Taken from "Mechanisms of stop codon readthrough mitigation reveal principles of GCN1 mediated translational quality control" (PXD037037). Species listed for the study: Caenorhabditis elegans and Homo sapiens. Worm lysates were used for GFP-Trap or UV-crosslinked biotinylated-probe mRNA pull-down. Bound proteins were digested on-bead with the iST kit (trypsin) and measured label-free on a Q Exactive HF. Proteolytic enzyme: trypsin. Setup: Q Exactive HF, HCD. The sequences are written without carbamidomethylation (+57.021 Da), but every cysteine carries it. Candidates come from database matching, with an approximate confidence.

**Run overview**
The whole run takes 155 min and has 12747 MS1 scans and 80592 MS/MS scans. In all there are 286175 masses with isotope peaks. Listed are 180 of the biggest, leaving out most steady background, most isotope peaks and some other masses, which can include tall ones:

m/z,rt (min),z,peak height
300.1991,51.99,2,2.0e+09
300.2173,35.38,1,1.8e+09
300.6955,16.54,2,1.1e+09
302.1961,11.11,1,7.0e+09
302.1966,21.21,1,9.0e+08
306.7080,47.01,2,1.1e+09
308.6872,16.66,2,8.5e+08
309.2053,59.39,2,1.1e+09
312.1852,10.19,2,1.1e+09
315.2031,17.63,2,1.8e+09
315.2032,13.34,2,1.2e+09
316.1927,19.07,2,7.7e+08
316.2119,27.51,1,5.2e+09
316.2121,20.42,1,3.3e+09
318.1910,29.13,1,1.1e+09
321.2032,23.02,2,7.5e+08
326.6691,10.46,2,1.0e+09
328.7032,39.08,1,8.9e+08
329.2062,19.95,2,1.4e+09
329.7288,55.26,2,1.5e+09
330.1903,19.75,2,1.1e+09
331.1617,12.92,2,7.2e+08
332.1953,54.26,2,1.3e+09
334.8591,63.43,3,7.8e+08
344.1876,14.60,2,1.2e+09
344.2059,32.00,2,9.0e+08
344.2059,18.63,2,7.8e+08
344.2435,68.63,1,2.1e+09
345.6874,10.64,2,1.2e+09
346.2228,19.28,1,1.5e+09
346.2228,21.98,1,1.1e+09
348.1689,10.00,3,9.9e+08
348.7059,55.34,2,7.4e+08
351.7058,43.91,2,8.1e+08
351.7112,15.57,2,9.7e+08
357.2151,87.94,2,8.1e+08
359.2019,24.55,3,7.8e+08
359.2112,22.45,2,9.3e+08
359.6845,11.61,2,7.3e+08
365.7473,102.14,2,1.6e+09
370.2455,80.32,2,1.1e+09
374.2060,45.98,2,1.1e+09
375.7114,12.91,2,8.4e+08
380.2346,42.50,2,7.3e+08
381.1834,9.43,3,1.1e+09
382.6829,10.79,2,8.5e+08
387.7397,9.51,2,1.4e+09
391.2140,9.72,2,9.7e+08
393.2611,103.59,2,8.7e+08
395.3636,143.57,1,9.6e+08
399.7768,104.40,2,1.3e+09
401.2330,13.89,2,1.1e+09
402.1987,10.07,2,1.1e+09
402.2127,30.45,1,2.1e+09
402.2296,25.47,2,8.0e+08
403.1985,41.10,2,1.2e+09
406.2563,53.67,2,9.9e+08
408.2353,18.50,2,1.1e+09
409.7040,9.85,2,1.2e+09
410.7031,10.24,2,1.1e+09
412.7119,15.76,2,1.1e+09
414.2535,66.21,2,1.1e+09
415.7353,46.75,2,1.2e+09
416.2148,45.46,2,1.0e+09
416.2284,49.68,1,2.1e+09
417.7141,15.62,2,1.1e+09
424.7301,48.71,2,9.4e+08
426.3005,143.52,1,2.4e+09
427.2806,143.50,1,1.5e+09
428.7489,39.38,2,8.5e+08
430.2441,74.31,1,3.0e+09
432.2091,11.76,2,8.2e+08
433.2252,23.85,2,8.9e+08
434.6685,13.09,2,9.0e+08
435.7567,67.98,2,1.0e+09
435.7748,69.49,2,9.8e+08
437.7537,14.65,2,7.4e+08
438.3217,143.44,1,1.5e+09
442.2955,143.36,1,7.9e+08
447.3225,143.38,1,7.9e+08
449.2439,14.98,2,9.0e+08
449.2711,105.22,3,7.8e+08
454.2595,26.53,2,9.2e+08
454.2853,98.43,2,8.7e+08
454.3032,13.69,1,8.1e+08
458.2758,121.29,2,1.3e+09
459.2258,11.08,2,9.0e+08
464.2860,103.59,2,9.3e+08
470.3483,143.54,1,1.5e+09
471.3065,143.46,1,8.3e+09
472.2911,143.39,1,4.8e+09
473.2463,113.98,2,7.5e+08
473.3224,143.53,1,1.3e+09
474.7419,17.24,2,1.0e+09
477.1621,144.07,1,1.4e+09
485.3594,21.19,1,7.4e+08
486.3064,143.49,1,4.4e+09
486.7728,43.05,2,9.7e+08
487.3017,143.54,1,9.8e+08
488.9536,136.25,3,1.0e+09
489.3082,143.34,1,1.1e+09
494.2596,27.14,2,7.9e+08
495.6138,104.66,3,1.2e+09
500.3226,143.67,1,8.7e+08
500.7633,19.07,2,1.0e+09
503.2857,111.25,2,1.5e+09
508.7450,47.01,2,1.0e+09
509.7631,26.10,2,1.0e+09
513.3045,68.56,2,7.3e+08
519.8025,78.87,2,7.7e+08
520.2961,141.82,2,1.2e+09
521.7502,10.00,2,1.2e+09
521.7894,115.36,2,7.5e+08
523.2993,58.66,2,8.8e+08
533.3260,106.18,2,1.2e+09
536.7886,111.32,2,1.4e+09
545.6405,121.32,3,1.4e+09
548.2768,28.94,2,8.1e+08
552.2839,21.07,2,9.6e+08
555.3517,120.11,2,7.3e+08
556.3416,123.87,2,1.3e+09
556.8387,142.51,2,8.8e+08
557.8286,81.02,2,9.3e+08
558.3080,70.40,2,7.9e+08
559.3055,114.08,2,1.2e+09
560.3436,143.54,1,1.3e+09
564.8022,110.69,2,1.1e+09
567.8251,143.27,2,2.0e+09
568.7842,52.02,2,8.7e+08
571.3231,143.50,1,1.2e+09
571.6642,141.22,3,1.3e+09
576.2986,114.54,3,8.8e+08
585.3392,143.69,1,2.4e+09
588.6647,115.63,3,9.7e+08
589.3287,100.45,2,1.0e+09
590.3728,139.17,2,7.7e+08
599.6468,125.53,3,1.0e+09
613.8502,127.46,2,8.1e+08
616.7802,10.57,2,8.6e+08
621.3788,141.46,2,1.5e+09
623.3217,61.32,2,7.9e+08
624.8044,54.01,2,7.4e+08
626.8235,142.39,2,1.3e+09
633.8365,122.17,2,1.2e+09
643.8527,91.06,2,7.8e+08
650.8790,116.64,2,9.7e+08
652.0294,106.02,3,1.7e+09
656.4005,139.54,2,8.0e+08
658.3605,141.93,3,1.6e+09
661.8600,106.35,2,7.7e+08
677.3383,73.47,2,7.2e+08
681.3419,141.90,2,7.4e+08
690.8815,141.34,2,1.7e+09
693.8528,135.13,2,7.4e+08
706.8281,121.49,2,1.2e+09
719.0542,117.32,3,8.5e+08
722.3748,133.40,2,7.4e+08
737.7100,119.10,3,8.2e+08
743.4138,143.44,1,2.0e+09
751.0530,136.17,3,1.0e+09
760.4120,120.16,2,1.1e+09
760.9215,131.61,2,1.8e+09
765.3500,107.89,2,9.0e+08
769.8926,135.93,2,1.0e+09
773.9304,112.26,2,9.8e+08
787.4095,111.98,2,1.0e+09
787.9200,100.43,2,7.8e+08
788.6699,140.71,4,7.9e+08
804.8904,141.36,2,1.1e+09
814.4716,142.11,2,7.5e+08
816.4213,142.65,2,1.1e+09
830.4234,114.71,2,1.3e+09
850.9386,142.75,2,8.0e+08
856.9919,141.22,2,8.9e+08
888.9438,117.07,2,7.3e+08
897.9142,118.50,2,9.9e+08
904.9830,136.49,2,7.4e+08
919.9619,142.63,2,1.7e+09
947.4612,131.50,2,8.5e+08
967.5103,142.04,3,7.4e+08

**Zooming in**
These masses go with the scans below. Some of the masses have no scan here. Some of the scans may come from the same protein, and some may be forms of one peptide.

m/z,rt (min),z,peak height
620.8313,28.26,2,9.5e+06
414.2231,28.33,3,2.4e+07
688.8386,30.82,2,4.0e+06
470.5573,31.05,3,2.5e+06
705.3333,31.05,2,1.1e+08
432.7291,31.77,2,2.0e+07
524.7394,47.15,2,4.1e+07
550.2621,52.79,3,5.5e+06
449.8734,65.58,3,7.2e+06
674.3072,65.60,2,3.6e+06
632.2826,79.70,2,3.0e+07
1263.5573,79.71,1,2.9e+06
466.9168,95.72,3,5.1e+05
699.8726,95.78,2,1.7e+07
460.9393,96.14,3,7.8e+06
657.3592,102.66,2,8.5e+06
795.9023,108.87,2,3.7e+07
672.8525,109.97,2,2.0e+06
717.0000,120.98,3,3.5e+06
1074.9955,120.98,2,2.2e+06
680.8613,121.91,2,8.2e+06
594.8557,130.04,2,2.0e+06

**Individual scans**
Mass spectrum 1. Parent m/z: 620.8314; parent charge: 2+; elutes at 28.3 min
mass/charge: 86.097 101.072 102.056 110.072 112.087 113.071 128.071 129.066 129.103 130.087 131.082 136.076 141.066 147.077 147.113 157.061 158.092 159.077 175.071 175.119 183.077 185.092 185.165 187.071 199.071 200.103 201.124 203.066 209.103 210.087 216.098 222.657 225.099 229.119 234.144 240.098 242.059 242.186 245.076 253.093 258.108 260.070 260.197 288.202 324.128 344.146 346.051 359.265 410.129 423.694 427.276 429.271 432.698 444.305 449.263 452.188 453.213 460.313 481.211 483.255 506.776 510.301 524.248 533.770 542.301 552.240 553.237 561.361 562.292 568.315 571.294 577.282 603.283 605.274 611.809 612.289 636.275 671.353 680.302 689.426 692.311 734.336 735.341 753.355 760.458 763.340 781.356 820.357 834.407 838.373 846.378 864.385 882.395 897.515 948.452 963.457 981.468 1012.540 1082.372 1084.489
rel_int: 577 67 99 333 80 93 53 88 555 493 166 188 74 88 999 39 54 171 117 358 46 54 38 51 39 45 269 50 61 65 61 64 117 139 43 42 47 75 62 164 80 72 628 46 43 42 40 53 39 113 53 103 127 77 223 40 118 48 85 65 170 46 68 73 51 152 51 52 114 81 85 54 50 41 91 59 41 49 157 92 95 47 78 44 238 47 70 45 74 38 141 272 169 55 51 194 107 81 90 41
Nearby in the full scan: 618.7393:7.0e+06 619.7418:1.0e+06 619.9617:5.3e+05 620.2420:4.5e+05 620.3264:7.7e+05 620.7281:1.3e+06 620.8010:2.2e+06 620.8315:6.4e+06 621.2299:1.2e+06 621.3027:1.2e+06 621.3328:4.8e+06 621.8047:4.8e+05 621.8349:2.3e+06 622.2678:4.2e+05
Peaks accounted for: 147.11 y1 | 260.20 y2 | 86.10 immonium L/I | 129.10 y1-H2O | 130.09 y1-NH3 | 110.07 immonium H | 864.39 b8-H2O | 201.12 a2 | 760.46 y7 | 449.26 y8 2+ | 963.46 b9-H2O | 506.78 y9 2+ | 882.40 b8 | 253.09 internal DH | 680.30 b6 | 552.24 b5 | 229.12 b2 | 432.70 b8-H2O 2+ | 453.21 a4 | 225.10 internal DH-CO | 562.29 y10-H2O 2+ | 981.47 b9 | 102.06 immonium E | 689.43 y6 | 571.29 y10 2+ | 481.21 b4 | 1012.54 y9 | 242.19 y2-H2O | 781.36 b7 | 524.25 a5 | 101.07 immonium Q | 245.08 internal ED | 209.10 internal HA | 897.52 y8 | 359.27 y3 | 561.36 y5 | 460.31 y4 | 763.34 b7-H2O | 200.10 internal AQ | 753.36 a7 | 324.13 internal DHA | 344.15 b3 | 452.19 internal DHAQ
Candidate: VEDHAQTTVIK (very high)

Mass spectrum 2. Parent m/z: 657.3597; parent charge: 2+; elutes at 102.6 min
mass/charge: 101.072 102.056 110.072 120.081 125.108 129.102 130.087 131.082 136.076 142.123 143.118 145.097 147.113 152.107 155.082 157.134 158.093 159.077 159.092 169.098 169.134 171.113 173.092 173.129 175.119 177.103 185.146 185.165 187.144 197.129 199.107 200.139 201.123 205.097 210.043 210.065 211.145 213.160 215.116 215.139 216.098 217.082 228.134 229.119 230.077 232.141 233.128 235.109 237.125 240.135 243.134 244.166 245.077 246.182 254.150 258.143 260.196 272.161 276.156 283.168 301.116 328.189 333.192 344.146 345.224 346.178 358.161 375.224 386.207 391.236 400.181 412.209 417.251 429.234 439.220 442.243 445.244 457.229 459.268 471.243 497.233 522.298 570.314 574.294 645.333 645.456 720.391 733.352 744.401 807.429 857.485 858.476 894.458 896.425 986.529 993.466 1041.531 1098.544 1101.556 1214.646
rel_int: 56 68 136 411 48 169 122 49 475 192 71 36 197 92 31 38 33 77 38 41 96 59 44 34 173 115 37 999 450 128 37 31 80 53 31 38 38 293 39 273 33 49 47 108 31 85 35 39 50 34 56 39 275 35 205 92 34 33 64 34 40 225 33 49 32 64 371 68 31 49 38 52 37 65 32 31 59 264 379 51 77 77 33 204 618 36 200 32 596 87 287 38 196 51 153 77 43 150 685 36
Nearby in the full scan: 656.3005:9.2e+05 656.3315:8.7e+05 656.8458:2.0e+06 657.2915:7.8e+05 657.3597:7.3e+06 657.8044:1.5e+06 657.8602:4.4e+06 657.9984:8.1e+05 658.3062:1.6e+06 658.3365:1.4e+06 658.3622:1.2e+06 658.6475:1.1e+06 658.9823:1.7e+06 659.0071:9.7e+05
Peaks accounted for: 185.17 a2 | 1101.56 y10 | 645.33 y6 | 744.40 y7 | 459.27 y4 | 358.16 internal IDE | 213.16 b2 | 857.49 y8 | 245.08 internal DE | 215.14 internal EL-CO | 457.23 b4 | 328.19 b3 | 574.29 y5 | 175.12 y1 | 986.53 y9 | 229.12 internal ID | 232.14 y2 | 201.12 internal ID-CO | 143.12 internal VA-CO | 102.06 immonium E | 429.23 a4 | 171.11 internal VA | 243.13 internal EL | 471.24 internal IDEL | 217.08 internal DE-CO | 228.13 internal NI | 301.12 internal ADN | 215.12 y2-NH3 | 400.18 internal VADN | 1214.65 y11 | 158.09 y1-NH3 | 570.31 b5 | 439.22 b4-H2O | 345.22 y3 | 230.08 internal DN | 200.14 internal NI-CO | 442.24 y4-NH3
Candidate: VIDELVADNIGR (very high)

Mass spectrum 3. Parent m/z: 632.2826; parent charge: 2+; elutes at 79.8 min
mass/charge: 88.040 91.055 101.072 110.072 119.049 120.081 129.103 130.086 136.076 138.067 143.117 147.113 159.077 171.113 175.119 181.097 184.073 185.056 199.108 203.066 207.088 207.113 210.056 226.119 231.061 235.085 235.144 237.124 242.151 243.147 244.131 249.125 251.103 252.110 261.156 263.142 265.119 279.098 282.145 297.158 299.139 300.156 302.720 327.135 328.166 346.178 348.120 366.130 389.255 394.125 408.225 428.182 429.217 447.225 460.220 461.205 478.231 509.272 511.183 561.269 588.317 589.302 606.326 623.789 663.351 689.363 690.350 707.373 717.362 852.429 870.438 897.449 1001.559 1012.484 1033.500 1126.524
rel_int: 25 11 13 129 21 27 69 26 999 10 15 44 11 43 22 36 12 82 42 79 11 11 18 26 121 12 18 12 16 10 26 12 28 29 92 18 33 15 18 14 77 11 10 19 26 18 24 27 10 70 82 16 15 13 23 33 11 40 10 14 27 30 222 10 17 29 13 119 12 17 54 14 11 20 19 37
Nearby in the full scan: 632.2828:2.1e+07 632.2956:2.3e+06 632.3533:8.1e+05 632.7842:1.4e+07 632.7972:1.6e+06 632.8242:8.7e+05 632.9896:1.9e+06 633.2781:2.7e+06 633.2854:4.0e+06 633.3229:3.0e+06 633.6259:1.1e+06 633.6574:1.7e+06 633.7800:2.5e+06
Peaks accounted for: 136.08 immonium Y | 606.33 y5 | 231.06 b2 | 707.37 y6 | 261.16 y2 | 408.23 y3 | 203.07 a2 | 299.14 internal YY-CO | 394.13 b3 | 129.10 y1-H2O | 870.44 y7 | 147.11 y1 | 171.11 internal TP-CO | 199.11 internal TP | 509.27 y4 | 181.10 internal TP-H2O | 265.12 internal YT | 589.30 y5-NH3 | 689.36 y6-H2O | 251.10 internal DY-CO | 120.08 immonium F | 588.32 y5-H2O | 366.13 a3 | 328.17 internal PTF-H2O | 244.13 y2-NH3 | 130.09 y1-NH3 | 88.04 a1 | 460.22 internal PTFN | 327.14 internal YY | 1033.50 y8 | 346.18 internal PTF | 282.15 internal TPT-H2O | 852.43 y7-H2O | 428.18 internal YYT | 279.10 internal DY | 690.35 y6-NH3 | 447.23 internal TPTF | 237.12 internal YT-CO | 249.13 internal TF | 300.16 internal TPT | 243.15 y2-H2O
Candidate: DDYYTPTFNK (very high)

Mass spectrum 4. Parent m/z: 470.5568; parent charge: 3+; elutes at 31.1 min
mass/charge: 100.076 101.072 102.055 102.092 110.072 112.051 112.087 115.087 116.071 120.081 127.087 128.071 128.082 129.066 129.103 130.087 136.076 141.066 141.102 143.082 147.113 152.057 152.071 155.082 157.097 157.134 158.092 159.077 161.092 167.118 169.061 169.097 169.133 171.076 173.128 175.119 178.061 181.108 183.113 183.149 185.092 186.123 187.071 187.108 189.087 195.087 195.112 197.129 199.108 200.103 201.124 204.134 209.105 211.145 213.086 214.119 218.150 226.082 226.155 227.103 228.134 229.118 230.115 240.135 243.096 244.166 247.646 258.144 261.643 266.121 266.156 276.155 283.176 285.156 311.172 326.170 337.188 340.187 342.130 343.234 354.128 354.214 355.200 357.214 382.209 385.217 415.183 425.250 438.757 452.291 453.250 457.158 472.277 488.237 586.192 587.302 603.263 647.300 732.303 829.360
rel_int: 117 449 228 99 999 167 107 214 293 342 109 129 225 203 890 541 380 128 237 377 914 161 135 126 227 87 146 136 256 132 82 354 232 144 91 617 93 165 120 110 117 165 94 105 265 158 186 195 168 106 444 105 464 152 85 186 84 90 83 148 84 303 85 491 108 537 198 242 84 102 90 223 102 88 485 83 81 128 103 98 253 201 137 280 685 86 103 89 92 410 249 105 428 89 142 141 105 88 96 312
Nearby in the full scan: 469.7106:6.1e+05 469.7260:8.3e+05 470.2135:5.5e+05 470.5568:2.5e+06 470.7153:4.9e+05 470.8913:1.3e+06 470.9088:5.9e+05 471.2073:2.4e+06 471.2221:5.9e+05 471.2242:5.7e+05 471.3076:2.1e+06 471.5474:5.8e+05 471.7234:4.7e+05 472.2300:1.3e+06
Peaks accounted for: 147.11 y1 | 129.10 y1-H2O | 382.21 b5 | 130.09 y1-NH3 | 244.17 y2 | 240.14 b3 | 311.17 b4 | 101.07 immonium Q | 169.10 b2 | 829.36 y7 | 453.25 b6 | 141.10 a2 | 102.06 immonium E | 354.21 a5 | 214.12 internal AAA | 355.20 y3-H2O | 187.11 y3 2+ | 457.16 internal PEDD | 603.26 y5 | 415.18 y7 2+ | 342.13 internal PED | 283.18 a4 | 732.30 y6 | 425.25 a6 | 488.24 y4 | 285.16 internal AAAA | 226.16 y2-H2O
Candidate: PAAAAAQPEDDEPK (very high)

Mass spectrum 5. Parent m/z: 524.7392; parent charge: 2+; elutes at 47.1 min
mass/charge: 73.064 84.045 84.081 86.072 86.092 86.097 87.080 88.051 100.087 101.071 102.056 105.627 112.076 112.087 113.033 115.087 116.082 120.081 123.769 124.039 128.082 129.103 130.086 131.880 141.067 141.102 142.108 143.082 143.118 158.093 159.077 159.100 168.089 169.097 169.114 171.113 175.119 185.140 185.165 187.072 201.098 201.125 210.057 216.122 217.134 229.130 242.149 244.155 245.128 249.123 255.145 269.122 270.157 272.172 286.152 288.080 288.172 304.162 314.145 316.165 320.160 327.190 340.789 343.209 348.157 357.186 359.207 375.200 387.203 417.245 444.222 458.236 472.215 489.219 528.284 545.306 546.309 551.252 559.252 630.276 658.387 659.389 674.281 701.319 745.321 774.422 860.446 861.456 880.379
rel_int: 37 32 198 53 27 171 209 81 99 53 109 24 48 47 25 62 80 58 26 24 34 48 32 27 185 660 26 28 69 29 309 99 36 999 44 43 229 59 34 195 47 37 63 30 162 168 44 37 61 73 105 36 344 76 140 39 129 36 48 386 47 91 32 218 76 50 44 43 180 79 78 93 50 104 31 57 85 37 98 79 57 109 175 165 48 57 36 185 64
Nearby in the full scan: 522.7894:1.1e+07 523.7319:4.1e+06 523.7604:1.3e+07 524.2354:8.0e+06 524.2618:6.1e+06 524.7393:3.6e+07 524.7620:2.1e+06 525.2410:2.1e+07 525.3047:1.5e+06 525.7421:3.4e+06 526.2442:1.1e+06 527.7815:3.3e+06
Peaks accounted for: -
Candidate: unknown

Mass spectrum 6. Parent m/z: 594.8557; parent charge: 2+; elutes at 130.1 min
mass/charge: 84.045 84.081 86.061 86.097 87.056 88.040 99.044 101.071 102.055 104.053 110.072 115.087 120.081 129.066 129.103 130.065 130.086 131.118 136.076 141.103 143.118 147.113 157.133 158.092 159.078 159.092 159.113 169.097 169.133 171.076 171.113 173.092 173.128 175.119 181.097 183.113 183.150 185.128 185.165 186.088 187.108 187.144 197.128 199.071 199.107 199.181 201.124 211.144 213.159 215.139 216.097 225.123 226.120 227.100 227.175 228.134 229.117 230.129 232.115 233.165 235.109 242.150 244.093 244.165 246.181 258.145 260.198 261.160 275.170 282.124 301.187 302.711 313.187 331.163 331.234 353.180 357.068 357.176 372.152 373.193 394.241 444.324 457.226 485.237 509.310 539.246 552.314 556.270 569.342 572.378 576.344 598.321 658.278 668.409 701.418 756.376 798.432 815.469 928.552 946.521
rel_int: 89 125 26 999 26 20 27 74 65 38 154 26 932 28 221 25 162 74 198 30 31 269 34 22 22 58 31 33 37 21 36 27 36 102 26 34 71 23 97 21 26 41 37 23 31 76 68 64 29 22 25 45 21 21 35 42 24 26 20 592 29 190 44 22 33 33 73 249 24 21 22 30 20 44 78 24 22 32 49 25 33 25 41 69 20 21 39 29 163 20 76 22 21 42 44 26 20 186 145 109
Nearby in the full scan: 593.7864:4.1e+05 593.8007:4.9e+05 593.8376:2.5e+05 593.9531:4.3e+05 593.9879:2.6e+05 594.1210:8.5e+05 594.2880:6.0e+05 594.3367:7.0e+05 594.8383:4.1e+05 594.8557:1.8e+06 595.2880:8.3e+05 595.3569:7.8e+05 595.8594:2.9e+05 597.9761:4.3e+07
Peaks accounted for: 86.10 immonium L/I | 120.08 immonium F | 233.17 a2 | 147.11 y1 | 261.16 b2 | 129.10 y1-H2O | 242.15 internal QL | 815.47 y7 | 130.09 y1-NH3 | 928.55 y8 | 84.08 immonium K-NH3 | 84.05 immonium E-H2O | 331.23 y3 | 199.18 internal LL-CO | 101.07 immonium Q | 260.20 y2 | 485.24 internal LNEQ | 102.06 immonium E | 372.15 internal NEQ | 244.09 internal NE | 701.42 y6 | 228.13 internal LN | 227.18 internal LL | 157.13 internal LA-CO | 357.18 internal LNE | 87.06 immonium N | 216.10 internal NE-CO | 444.32 y4 | 185.13 internal LA | 572.38 y5 | 798.43 y7-NH3 | 313.19 internal QLA
Candidate: FLLNEQLALK (very high)

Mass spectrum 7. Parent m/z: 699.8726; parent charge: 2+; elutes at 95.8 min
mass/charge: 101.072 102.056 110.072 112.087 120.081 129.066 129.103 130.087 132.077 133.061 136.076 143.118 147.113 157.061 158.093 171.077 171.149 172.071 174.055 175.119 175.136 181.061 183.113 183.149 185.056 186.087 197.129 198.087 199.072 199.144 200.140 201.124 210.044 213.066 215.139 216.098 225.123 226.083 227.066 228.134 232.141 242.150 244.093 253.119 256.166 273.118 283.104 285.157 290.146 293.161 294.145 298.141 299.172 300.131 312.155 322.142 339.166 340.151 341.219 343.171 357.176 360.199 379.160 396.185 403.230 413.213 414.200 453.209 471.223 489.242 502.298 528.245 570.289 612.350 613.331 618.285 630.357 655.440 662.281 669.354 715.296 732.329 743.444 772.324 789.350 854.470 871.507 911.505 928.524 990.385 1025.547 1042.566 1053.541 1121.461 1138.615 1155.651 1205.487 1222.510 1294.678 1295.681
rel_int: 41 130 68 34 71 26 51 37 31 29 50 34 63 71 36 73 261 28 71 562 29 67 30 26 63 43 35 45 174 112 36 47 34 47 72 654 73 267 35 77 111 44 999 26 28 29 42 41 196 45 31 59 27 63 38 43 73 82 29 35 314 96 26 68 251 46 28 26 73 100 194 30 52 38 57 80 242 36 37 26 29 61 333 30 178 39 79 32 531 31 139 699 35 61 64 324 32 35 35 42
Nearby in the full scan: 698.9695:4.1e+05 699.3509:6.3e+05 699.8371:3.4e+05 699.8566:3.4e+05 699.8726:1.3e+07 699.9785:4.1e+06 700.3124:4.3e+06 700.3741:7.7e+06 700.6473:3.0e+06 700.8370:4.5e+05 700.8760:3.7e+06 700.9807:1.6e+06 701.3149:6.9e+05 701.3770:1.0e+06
Peaks accounted for: 244.09 b2 | 1042.57 y9 | 216.10 a2 | 175.12 y1 | 928.52 y8 | 743.44 y6 | 1155.65 y10 | 357.18 b3 | 226.08 b2-H2O | 403.23 y3 | 630.36 y5 | 290.15 y2 | 502.30 y4 | 1025.55 y9-NH3 | 102.06 immonium E | 340.15 b3-NH3 | 871.51 y7 | 228.13 internal LN | 339.17 b3-H2O | 471.22 b4 | 1138.62 y10-NH3 | 300.13 internal NGQ | 613.33 y5-NH3 | 413.21 internal LNGQ | 242.15 internal QL | 186.09 internal GQ | 101.07 immonium Q | 285.16 internal LNG | 854.47 y7-NH3 | 612.35 y5-H2O | 158.09 y1-NH3 | 200.14 internal LN-CO | 227.07 b2-NH3 | 112.09 immonium R-NH3 | 911.51 y8-NH3 | 528.25 b5 | 341.22 internal LQV | 273.12 y2-NH3 | 172.07 internal NG | 414.20 internal ELNG | 299.17 internal GQL | 453.21 b4-H2O
Candidate: NELNGQLQVLDR (very high)

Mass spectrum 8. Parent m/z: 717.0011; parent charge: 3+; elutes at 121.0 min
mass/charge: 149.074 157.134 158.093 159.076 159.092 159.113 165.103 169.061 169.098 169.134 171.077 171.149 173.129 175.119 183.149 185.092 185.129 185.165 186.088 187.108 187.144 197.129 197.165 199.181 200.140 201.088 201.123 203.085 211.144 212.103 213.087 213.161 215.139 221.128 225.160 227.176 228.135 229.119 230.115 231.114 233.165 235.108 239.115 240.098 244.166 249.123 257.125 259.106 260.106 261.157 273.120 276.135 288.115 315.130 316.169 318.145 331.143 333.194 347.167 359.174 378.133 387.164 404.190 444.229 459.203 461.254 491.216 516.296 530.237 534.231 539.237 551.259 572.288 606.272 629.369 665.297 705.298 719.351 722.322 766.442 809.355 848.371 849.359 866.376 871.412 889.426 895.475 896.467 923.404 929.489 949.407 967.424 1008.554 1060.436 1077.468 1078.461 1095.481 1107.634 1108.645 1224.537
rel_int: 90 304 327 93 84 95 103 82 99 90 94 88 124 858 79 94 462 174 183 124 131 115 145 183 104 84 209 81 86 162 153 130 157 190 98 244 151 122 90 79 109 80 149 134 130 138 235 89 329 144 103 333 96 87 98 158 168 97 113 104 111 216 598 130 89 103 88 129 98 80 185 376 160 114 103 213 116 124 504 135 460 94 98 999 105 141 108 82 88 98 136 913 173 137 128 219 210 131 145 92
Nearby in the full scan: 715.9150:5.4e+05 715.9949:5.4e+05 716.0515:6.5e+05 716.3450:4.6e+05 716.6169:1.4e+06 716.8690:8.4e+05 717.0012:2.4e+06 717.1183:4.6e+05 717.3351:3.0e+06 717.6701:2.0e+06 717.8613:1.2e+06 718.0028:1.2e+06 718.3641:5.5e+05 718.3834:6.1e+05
Peaks accounted for: 866.38 y9 | 967.42 y10 | 175.12 y1 | 404.19 y4 | 722.32 y7 | 185.13 b2 | 809.36 y8 | 551.26 y5 | 276.14 y5 2+ | 260.11 internal MQ | 158.09 y1-NH3 | 157.13 a2 | 257.13 internal QQ | 1078.46 y11-NH3 | 387.16 y4-NH3 | 665.30 y6 | 1095.48 y11 | 221.13 internal TF-CO | 539.24 y11-H2O 2+ | 331.14 internal AMQ | 212.10 internal QT-H2O | 572.29 b5 | 889.43 b8-H2O | 249.12 internal TF | 949.41 y10-H2O | 444.23 b4 | 1077.47 y11-H2O | 719.35 b6 | 705.30 y7-NH3 | 347.17 y3 | 273.12 y2-NH3 | 316.17 b3 | 848.37 y9-H2O | 159.08 internal TG | 1224.54 y12-H2O | 230.12 internal QT | 259.11 internal SGN | 459.20 internal AMQQ | 203.09 internal AM | 534.23 y5-NH3 | 235.11 internal FS | 231.11 internal TF-H2O
Candidate: IAMQQFSTFQTGSGNFGGDR (very high)
Probably co-isolated: NAESNAEYKGLDVDHLVIEHINVQR, charge 4, m/z 716.62; its peaks: 186.09 b2 | 315.13 b3 | 629.37 y5 | 895.48 y7 | 1008.55 y8 | 1107.63 y9

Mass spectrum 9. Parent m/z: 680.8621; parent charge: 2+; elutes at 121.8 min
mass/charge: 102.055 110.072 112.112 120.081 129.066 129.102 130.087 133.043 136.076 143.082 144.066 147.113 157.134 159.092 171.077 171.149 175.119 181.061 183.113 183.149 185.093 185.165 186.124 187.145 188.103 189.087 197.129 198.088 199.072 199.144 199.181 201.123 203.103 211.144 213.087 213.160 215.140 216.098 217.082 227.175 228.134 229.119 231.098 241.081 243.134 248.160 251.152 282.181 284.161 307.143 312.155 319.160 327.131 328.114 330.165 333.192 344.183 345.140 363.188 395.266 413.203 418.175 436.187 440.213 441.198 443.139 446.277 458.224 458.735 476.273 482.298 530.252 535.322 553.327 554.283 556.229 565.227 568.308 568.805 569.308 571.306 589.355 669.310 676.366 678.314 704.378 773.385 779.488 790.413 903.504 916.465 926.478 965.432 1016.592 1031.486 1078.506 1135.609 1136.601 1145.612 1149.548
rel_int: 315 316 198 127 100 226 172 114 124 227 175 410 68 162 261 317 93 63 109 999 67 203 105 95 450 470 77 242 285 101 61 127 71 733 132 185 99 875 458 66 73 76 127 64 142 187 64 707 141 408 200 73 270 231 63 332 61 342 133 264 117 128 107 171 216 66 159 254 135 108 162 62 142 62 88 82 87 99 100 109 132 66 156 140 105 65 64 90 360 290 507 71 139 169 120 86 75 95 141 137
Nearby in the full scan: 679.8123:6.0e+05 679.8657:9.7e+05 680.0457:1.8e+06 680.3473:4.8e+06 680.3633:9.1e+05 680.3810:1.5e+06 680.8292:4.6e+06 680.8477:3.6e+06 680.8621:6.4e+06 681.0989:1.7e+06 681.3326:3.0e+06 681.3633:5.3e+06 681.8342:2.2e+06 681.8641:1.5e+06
Peaks accounted for: 216.10 b2 | 188.10 a2 | 147.11 y1 | 790.41 y6 | 345.14 b3 | 333.19 y2 | 102.06 immonium E | 903.50 y7 | 199.07 b2-NH3 | 327.13 b3-H2O | 458.22 b4 | 198.09 b2-H2O | 328.11 b3-NH3 | 129.10 y1-H2O | 441.20 b4-NH3 | 130.09 y1-NH3 | 440.21 b4-H2O | 159.09 immonium W | 446.28 y3 | 1145.61 y9 | 676.37 y5 | 571.31 b5 | 554.28 b5-NH3 | 773.39 y6-NH3 | 344.18 internal TEL
Candidate: NTELINTELWK (very high)
Probably co-isolated: DTLDPDDLLDTK, charge 2, m/z 680.83; its peaks: 217.08 b2 | 248.16 y2 | 330.17 b3 | 363.19 y3 | 476.27 y4 | 589.36 y5 | 916.47 y8 | 1031.49 y9

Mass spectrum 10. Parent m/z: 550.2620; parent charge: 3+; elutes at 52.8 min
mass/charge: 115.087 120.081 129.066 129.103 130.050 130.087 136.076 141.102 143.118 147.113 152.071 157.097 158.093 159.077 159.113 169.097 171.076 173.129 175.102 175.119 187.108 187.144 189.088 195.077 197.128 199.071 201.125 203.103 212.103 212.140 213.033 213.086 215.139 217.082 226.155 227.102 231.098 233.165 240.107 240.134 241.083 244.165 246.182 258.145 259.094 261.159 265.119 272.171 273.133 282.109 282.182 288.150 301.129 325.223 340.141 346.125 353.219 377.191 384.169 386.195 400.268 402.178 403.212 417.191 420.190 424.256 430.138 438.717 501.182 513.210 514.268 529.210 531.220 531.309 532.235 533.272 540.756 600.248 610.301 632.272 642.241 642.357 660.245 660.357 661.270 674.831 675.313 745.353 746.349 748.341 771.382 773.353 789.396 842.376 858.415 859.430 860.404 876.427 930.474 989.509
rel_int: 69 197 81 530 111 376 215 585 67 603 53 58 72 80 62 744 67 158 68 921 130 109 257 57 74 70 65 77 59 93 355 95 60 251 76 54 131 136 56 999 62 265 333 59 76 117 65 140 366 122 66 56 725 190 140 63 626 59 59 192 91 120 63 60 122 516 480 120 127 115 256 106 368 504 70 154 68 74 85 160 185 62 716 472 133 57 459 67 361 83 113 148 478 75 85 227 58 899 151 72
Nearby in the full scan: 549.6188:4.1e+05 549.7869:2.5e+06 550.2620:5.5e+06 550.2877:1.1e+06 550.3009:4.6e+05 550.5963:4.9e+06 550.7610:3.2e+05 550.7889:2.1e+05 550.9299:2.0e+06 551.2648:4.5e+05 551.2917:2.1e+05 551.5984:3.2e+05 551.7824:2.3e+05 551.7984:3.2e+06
Peaks accounted for: 876.43 y7 | 301.13 b2 | 147.11 y1 | 129.10 y1-H2O | 531.31 y4 | 789.40 y6 | 660.36 y5 | 130.09 y1-NH3 | 531.22 b4 | 273.13 a2 | 244.17 y2 | 136.08 immonium Y | 386.20 y6-H2O 2+ | 773.35 b6 | 438.72 y7 2+ | 402.18 b3 | 513.21 b4-H2O | 771.38 y6-H2O | 400.27 y3 | 858.42 y7-H2O | 226.16 y2-H2O | 842.38 b7-H2O | 989.51 y8 | 745.35 a6 | 346.13 internal SEE | 417.19 internal EMR | 384.17 b3-H2O | 674.83 y11 2+
Candidate: HYTEEISEEMRPK (very high)

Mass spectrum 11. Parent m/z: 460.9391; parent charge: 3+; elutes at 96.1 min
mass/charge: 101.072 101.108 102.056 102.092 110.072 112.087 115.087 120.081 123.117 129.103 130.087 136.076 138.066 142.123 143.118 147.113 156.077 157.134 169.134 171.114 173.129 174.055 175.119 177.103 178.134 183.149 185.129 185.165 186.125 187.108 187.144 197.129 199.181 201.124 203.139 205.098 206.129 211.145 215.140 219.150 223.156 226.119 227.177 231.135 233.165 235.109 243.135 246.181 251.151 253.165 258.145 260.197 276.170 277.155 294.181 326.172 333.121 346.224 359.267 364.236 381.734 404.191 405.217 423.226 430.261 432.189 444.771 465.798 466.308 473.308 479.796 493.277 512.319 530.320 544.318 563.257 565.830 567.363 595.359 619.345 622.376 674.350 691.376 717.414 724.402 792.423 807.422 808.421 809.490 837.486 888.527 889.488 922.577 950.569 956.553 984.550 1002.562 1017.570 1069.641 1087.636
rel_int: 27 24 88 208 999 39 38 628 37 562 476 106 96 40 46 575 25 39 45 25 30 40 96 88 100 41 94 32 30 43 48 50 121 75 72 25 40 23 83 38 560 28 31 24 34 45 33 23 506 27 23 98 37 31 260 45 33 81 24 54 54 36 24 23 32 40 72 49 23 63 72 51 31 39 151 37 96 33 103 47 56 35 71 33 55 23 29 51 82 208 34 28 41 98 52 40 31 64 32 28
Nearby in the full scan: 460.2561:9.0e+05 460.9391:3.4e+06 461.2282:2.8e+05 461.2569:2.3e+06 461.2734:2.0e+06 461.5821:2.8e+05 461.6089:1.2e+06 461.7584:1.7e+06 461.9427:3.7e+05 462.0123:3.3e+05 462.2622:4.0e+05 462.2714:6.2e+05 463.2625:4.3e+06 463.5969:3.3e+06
Peaks accounted for: 110.07 immonium H | 120.08 immonium F | 147.11 y1 | 129.10 y1-H2O | 223.16 a2 | 251.15 b2 | 130.09 y1-NH3 | 294.18 y2 | 544.32 b9 2+ | 199.18 internal LI-CO | 565.83 y9 2+ | 102.06 immonium E | 215.14 internal IE-CO | 346.22 b3-H2O | 444.77 y7 2+ | 479.80 b8 2+ | 1017.57 y8 | 622.38 y10 2+ | 364.24 b3 | 381.73 b6 2+ | 493.28 b4 | 197.13 internal PV | 619.35 y5 | 326.17 internal PVE | 169.13 internal PV-CO | 112.09 immonium R-NH3 | 276.17 y2-H2O | 888.53 y7 | 243.14 internal IE | 430.26 b7 2+ | 227.18 internal LI | 277.16 y2-NH3 | 512.32 internal IELR | 1087.64 b9 | 405.22 y3-H2O | 101.11 immonium K | 423.23 y3
Candidate: HLIELRPVEFK (very high)

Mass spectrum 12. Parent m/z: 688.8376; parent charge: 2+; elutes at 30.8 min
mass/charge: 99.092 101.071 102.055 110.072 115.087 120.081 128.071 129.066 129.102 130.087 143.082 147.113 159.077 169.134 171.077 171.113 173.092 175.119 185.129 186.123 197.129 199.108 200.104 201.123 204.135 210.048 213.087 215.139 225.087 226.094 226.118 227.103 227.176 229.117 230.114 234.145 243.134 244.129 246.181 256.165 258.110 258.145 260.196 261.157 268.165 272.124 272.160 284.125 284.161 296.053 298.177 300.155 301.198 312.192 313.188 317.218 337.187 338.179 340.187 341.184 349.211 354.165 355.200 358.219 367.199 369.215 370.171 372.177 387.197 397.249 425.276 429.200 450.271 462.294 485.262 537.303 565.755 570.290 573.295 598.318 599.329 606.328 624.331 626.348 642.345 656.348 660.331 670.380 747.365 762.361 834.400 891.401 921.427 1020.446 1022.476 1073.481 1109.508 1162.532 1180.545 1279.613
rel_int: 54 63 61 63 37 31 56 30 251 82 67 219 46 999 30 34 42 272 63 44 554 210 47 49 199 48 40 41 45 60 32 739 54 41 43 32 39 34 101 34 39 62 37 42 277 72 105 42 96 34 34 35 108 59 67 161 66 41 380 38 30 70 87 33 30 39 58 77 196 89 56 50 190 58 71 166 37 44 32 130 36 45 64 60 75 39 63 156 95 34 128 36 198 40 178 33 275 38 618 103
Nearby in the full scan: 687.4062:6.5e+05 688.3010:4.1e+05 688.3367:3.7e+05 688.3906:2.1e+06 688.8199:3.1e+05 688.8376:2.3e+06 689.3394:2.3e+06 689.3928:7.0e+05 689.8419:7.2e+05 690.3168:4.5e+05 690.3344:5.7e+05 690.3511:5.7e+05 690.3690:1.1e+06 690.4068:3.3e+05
Peaks accounted for: 169.13 a2 | 1180.55 y12 | 197.13 b2 | 268.17 b3 | 1109.51 y11 | 175.12 y1 | 921.43 y9 | 387.20 y3 | 1022.48 y10 | 834.40 y8 | 1279.61 y13 | 284.16 internal SVP | 747.37 y7 | 355.20 b4 | 337.19 b4-H2O | 660.33 y6 | 258.15 internal VAS | 370.17 y3-NH3 | 159.08 internal AS | 213.09 internal PD | 1162.53 y12-H2O | 891.40 b10 | 171.11 internal VA | 573.30 y5
Candidate: PVASTSSSSSVPDR (very high)

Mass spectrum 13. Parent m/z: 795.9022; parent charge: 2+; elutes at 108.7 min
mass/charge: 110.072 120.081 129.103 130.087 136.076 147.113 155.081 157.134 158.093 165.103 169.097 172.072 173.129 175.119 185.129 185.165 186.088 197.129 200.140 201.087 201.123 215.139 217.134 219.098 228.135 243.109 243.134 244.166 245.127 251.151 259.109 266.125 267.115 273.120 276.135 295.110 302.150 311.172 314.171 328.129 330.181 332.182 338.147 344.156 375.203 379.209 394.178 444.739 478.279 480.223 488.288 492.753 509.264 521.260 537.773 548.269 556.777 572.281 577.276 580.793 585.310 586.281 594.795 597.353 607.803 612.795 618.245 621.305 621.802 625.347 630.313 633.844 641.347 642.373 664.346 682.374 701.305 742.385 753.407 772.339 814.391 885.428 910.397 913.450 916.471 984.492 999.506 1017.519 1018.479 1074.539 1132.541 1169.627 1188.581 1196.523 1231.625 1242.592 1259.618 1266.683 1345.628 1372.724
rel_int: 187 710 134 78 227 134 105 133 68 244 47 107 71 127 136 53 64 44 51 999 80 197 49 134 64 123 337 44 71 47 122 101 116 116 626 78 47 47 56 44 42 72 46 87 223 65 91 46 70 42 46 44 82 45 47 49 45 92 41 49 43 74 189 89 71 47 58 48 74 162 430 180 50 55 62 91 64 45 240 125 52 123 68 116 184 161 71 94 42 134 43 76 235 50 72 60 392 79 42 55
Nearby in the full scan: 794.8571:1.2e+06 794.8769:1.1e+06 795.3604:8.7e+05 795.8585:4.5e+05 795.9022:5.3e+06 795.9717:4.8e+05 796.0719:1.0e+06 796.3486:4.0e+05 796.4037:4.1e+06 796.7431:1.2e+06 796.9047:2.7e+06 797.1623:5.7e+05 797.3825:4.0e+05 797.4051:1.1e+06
Peaks accounted for: 201.09 y2-H2O | 120.08 immonium F | 276.14 b2 | 630.31 b11 2+ | 1259.62 b11 | 243.13 internal LE | 753.41 b6 | 1188.58 b10 | 136.08 immonium Y | 375.20 b3 | 215.14 internal LE-CO | 594.80 b10 2+ | 110.07 immonium H | 916.47 b7 | 625.35 b5 | 185.13 internal AL | 1074.54 b9 | 219.10 y2 | 157.13 internal AL-CO | 243.11 internal GNA | 259.11 b2-NH3 | 273.12 internal TGN | 172.07 internal GN | 266.13 internal HQ | 1017.52 b8 | 597.35 a5 | 344.16 internal TGNA | 509.26 b8 2+ | 621.80 b11-NH3 2+ | 586.28 b10-NH3 2+ | 1231.63 a11 | 332.18 y3 | 999.51 b8-H2O | 478.28 internal QVLH | 158.09 internal NA-CO | 379.21 internal LHQ | 228.14 internal QV | 186.09 internal NA | 1242.59 b11-NH3 | 314.17 y3-H2O | 200.14 internal QV-CO | 621.31 b11-H2O 2+ | 251.15 internal LH | 537.77 b9 2+ | 488.29 b4
Candidate: FQVLHQYTGNALEA (very high)

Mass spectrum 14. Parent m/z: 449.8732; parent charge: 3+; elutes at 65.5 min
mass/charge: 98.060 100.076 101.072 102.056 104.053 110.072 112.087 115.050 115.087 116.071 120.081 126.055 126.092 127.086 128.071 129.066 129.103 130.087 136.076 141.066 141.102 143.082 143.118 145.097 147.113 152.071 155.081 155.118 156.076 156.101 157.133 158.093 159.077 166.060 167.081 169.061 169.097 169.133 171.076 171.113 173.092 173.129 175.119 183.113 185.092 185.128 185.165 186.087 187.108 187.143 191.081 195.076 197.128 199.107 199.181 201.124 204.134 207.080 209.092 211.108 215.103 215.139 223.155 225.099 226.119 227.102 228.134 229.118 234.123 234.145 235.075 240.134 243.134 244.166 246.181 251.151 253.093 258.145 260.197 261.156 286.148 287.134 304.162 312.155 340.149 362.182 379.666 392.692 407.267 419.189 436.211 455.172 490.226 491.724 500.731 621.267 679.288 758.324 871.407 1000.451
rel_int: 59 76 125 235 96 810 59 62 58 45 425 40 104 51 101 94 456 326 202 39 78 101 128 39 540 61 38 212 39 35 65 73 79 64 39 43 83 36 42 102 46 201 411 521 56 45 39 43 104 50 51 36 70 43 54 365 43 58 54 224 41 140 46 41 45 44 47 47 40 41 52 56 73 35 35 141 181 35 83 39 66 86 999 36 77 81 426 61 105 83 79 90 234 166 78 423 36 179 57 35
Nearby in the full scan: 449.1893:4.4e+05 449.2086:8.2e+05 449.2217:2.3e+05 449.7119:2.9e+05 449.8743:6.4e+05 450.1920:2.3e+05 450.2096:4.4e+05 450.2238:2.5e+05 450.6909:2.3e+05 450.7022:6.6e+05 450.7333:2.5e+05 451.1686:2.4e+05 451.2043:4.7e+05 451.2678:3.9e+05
Peaks accounted for: 304.16 y2 | 110.07 immonium H | 379.67 y6 2+ | 621.27 y5 | 175.12 y1 | 102.06 immonium E | 490.23 y4 | 758.32 y6 | 491.72 y8-H2O 2+ | 104.05 immonium M | 455.17 internal HMAD | 287.13 y2-NH3 | 419.19 y3 | 436.21 y7 2+ | 500.73 y8 2+ | 158.09 y1-NH3 | 286.15 y2-H2O | 112.09 immonium R-NH3 | 207.08 a2 | 871.41 y7 | 235.08 b2 | 171.08 b2-CH4SO | 1000.45 y8
Candidate: M(+15.99)SLELHMADER (very high)

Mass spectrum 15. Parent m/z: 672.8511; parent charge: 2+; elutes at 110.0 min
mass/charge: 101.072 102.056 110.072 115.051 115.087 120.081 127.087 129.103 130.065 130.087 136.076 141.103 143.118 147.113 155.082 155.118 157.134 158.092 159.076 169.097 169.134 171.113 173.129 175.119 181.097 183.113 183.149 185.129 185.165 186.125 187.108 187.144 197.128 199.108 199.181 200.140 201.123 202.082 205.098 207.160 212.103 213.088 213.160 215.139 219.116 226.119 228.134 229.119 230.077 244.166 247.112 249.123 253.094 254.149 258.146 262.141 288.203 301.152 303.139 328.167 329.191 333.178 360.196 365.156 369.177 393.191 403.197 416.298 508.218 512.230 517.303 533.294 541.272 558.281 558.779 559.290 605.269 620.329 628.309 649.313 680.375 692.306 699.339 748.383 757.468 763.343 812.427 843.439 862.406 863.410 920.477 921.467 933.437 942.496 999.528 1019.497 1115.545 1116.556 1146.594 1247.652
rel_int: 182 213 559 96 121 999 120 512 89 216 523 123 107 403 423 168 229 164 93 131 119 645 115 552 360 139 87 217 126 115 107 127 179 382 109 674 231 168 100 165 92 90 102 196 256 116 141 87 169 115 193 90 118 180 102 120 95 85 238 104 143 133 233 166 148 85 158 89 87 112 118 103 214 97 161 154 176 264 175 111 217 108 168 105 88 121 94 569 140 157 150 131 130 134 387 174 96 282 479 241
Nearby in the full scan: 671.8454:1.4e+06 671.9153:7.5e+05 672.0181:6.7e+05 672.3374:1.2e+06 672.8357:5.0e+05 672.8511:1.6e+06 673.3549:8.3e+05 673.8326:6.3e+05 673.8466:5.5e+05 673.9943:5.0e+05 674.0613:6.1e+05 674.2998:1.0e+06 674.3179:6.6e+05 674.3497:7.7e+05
Peaks accounted for: 120.08 immonium F | 171.11 a2 | 843.44 y7 | 175.12 y1 | 136.08 immonium Y | 1146.59 y10 | 999.53 y9 | 199.11 b2 | 181.10 b2-H2O | 1247.65 y11 | 680.38 y6 | 158.09 y1-NH3 | 403.20 b4 | 942.50 y8 | 517.30 y5 | 328.17 b3-H2O | 288.20 y2
Candidate: PTFGVYYGTAIR (very high)

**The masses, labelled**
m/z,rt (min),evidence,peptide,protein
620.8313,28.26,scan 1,VEDHAQTTVIK,pud-2.1
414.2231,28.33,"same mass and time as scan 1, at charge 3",VEDHAQTTVIK,pud-2.1
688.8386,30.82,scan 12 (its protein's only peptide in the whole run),PVASTSSSSSVPDR,mrps-2 (rests on one peptide)
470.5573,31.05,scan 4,PAAAAAQPEDDEPK,eef-1G
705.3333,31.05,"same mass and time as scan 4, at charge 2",PAAAAAQPEDDEPK,eef-1G
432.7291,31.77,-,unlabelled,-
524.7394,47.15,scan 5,unlabelled,-
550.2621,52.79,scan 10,HYTEEISEEMRPK,mrpl-30
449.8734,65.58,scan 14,M(+15.99)SLELHMADER,ndub-6
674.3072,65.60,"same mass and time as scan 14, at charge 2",M(+15.99)SLELHMADER,ndub-6
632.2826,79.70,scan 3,DDYYTPTFNK,ndub-6
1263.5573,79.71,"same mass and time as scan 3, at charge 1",DDYYTPTFNK,ndub-6
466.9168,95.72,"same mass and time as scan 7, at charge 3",NELNGQLQVLDR,eef-1G
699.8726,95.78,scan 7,NELNGQLQVLDR,eef-1G
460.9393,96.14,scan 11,HLIELRPVEFK,mrpl-30
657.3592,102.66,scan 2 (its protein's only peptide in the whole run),VIDELVADNIGR,nep-23 (rests on one peptide)
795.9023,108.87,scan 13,FQVLHQYTGNALEA,pud-2.1
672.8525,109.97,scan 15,PTFGVYYGTAIR,ndub-6
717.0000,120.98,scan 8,IAMQQFSTFQTGSGNFGGDR,maoc-1
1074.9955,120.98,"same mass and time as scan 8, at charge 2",IAMQQFSTFQTGSGNFGGDR,maoc-1
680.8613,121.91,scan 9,NTELINTELWK,mrpl-30
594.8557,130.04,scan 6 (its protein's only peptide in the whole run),FLLNEQLALK,smrd-1 (rests on one peptide)

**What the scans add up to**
- Scans 1 and 13: 2 peptides of Up-regulated in Daf-2 domain-containing protein (pud-2.1, G5EBF3). These scans cover residues 28-41 and 120-130 of its 154 residues.
- Scans 3, 14 and 15: 3 peptides of NADH dehydrogenase [ubiquinone] 1 beta subcomplex subunit 6 (ndub-6, Q23597). These scans cover residues 41-51, 110-121 and 187-196 of its 210 residues.
- Scans 4 and 7: 2 peptides of Probable elongation factor 1-gamma (eef-1G, P54412). These scans cover residues 111-122 and 222-235 of its 398 residues.
- Scans 9, 10 and 11: 3 peptides of 39S ribosomal protein L30, mitochondrial (mrpl-30, Q9UA63). These scans cover residues 42-54, 97-107 and 110-120 of its 197 residues.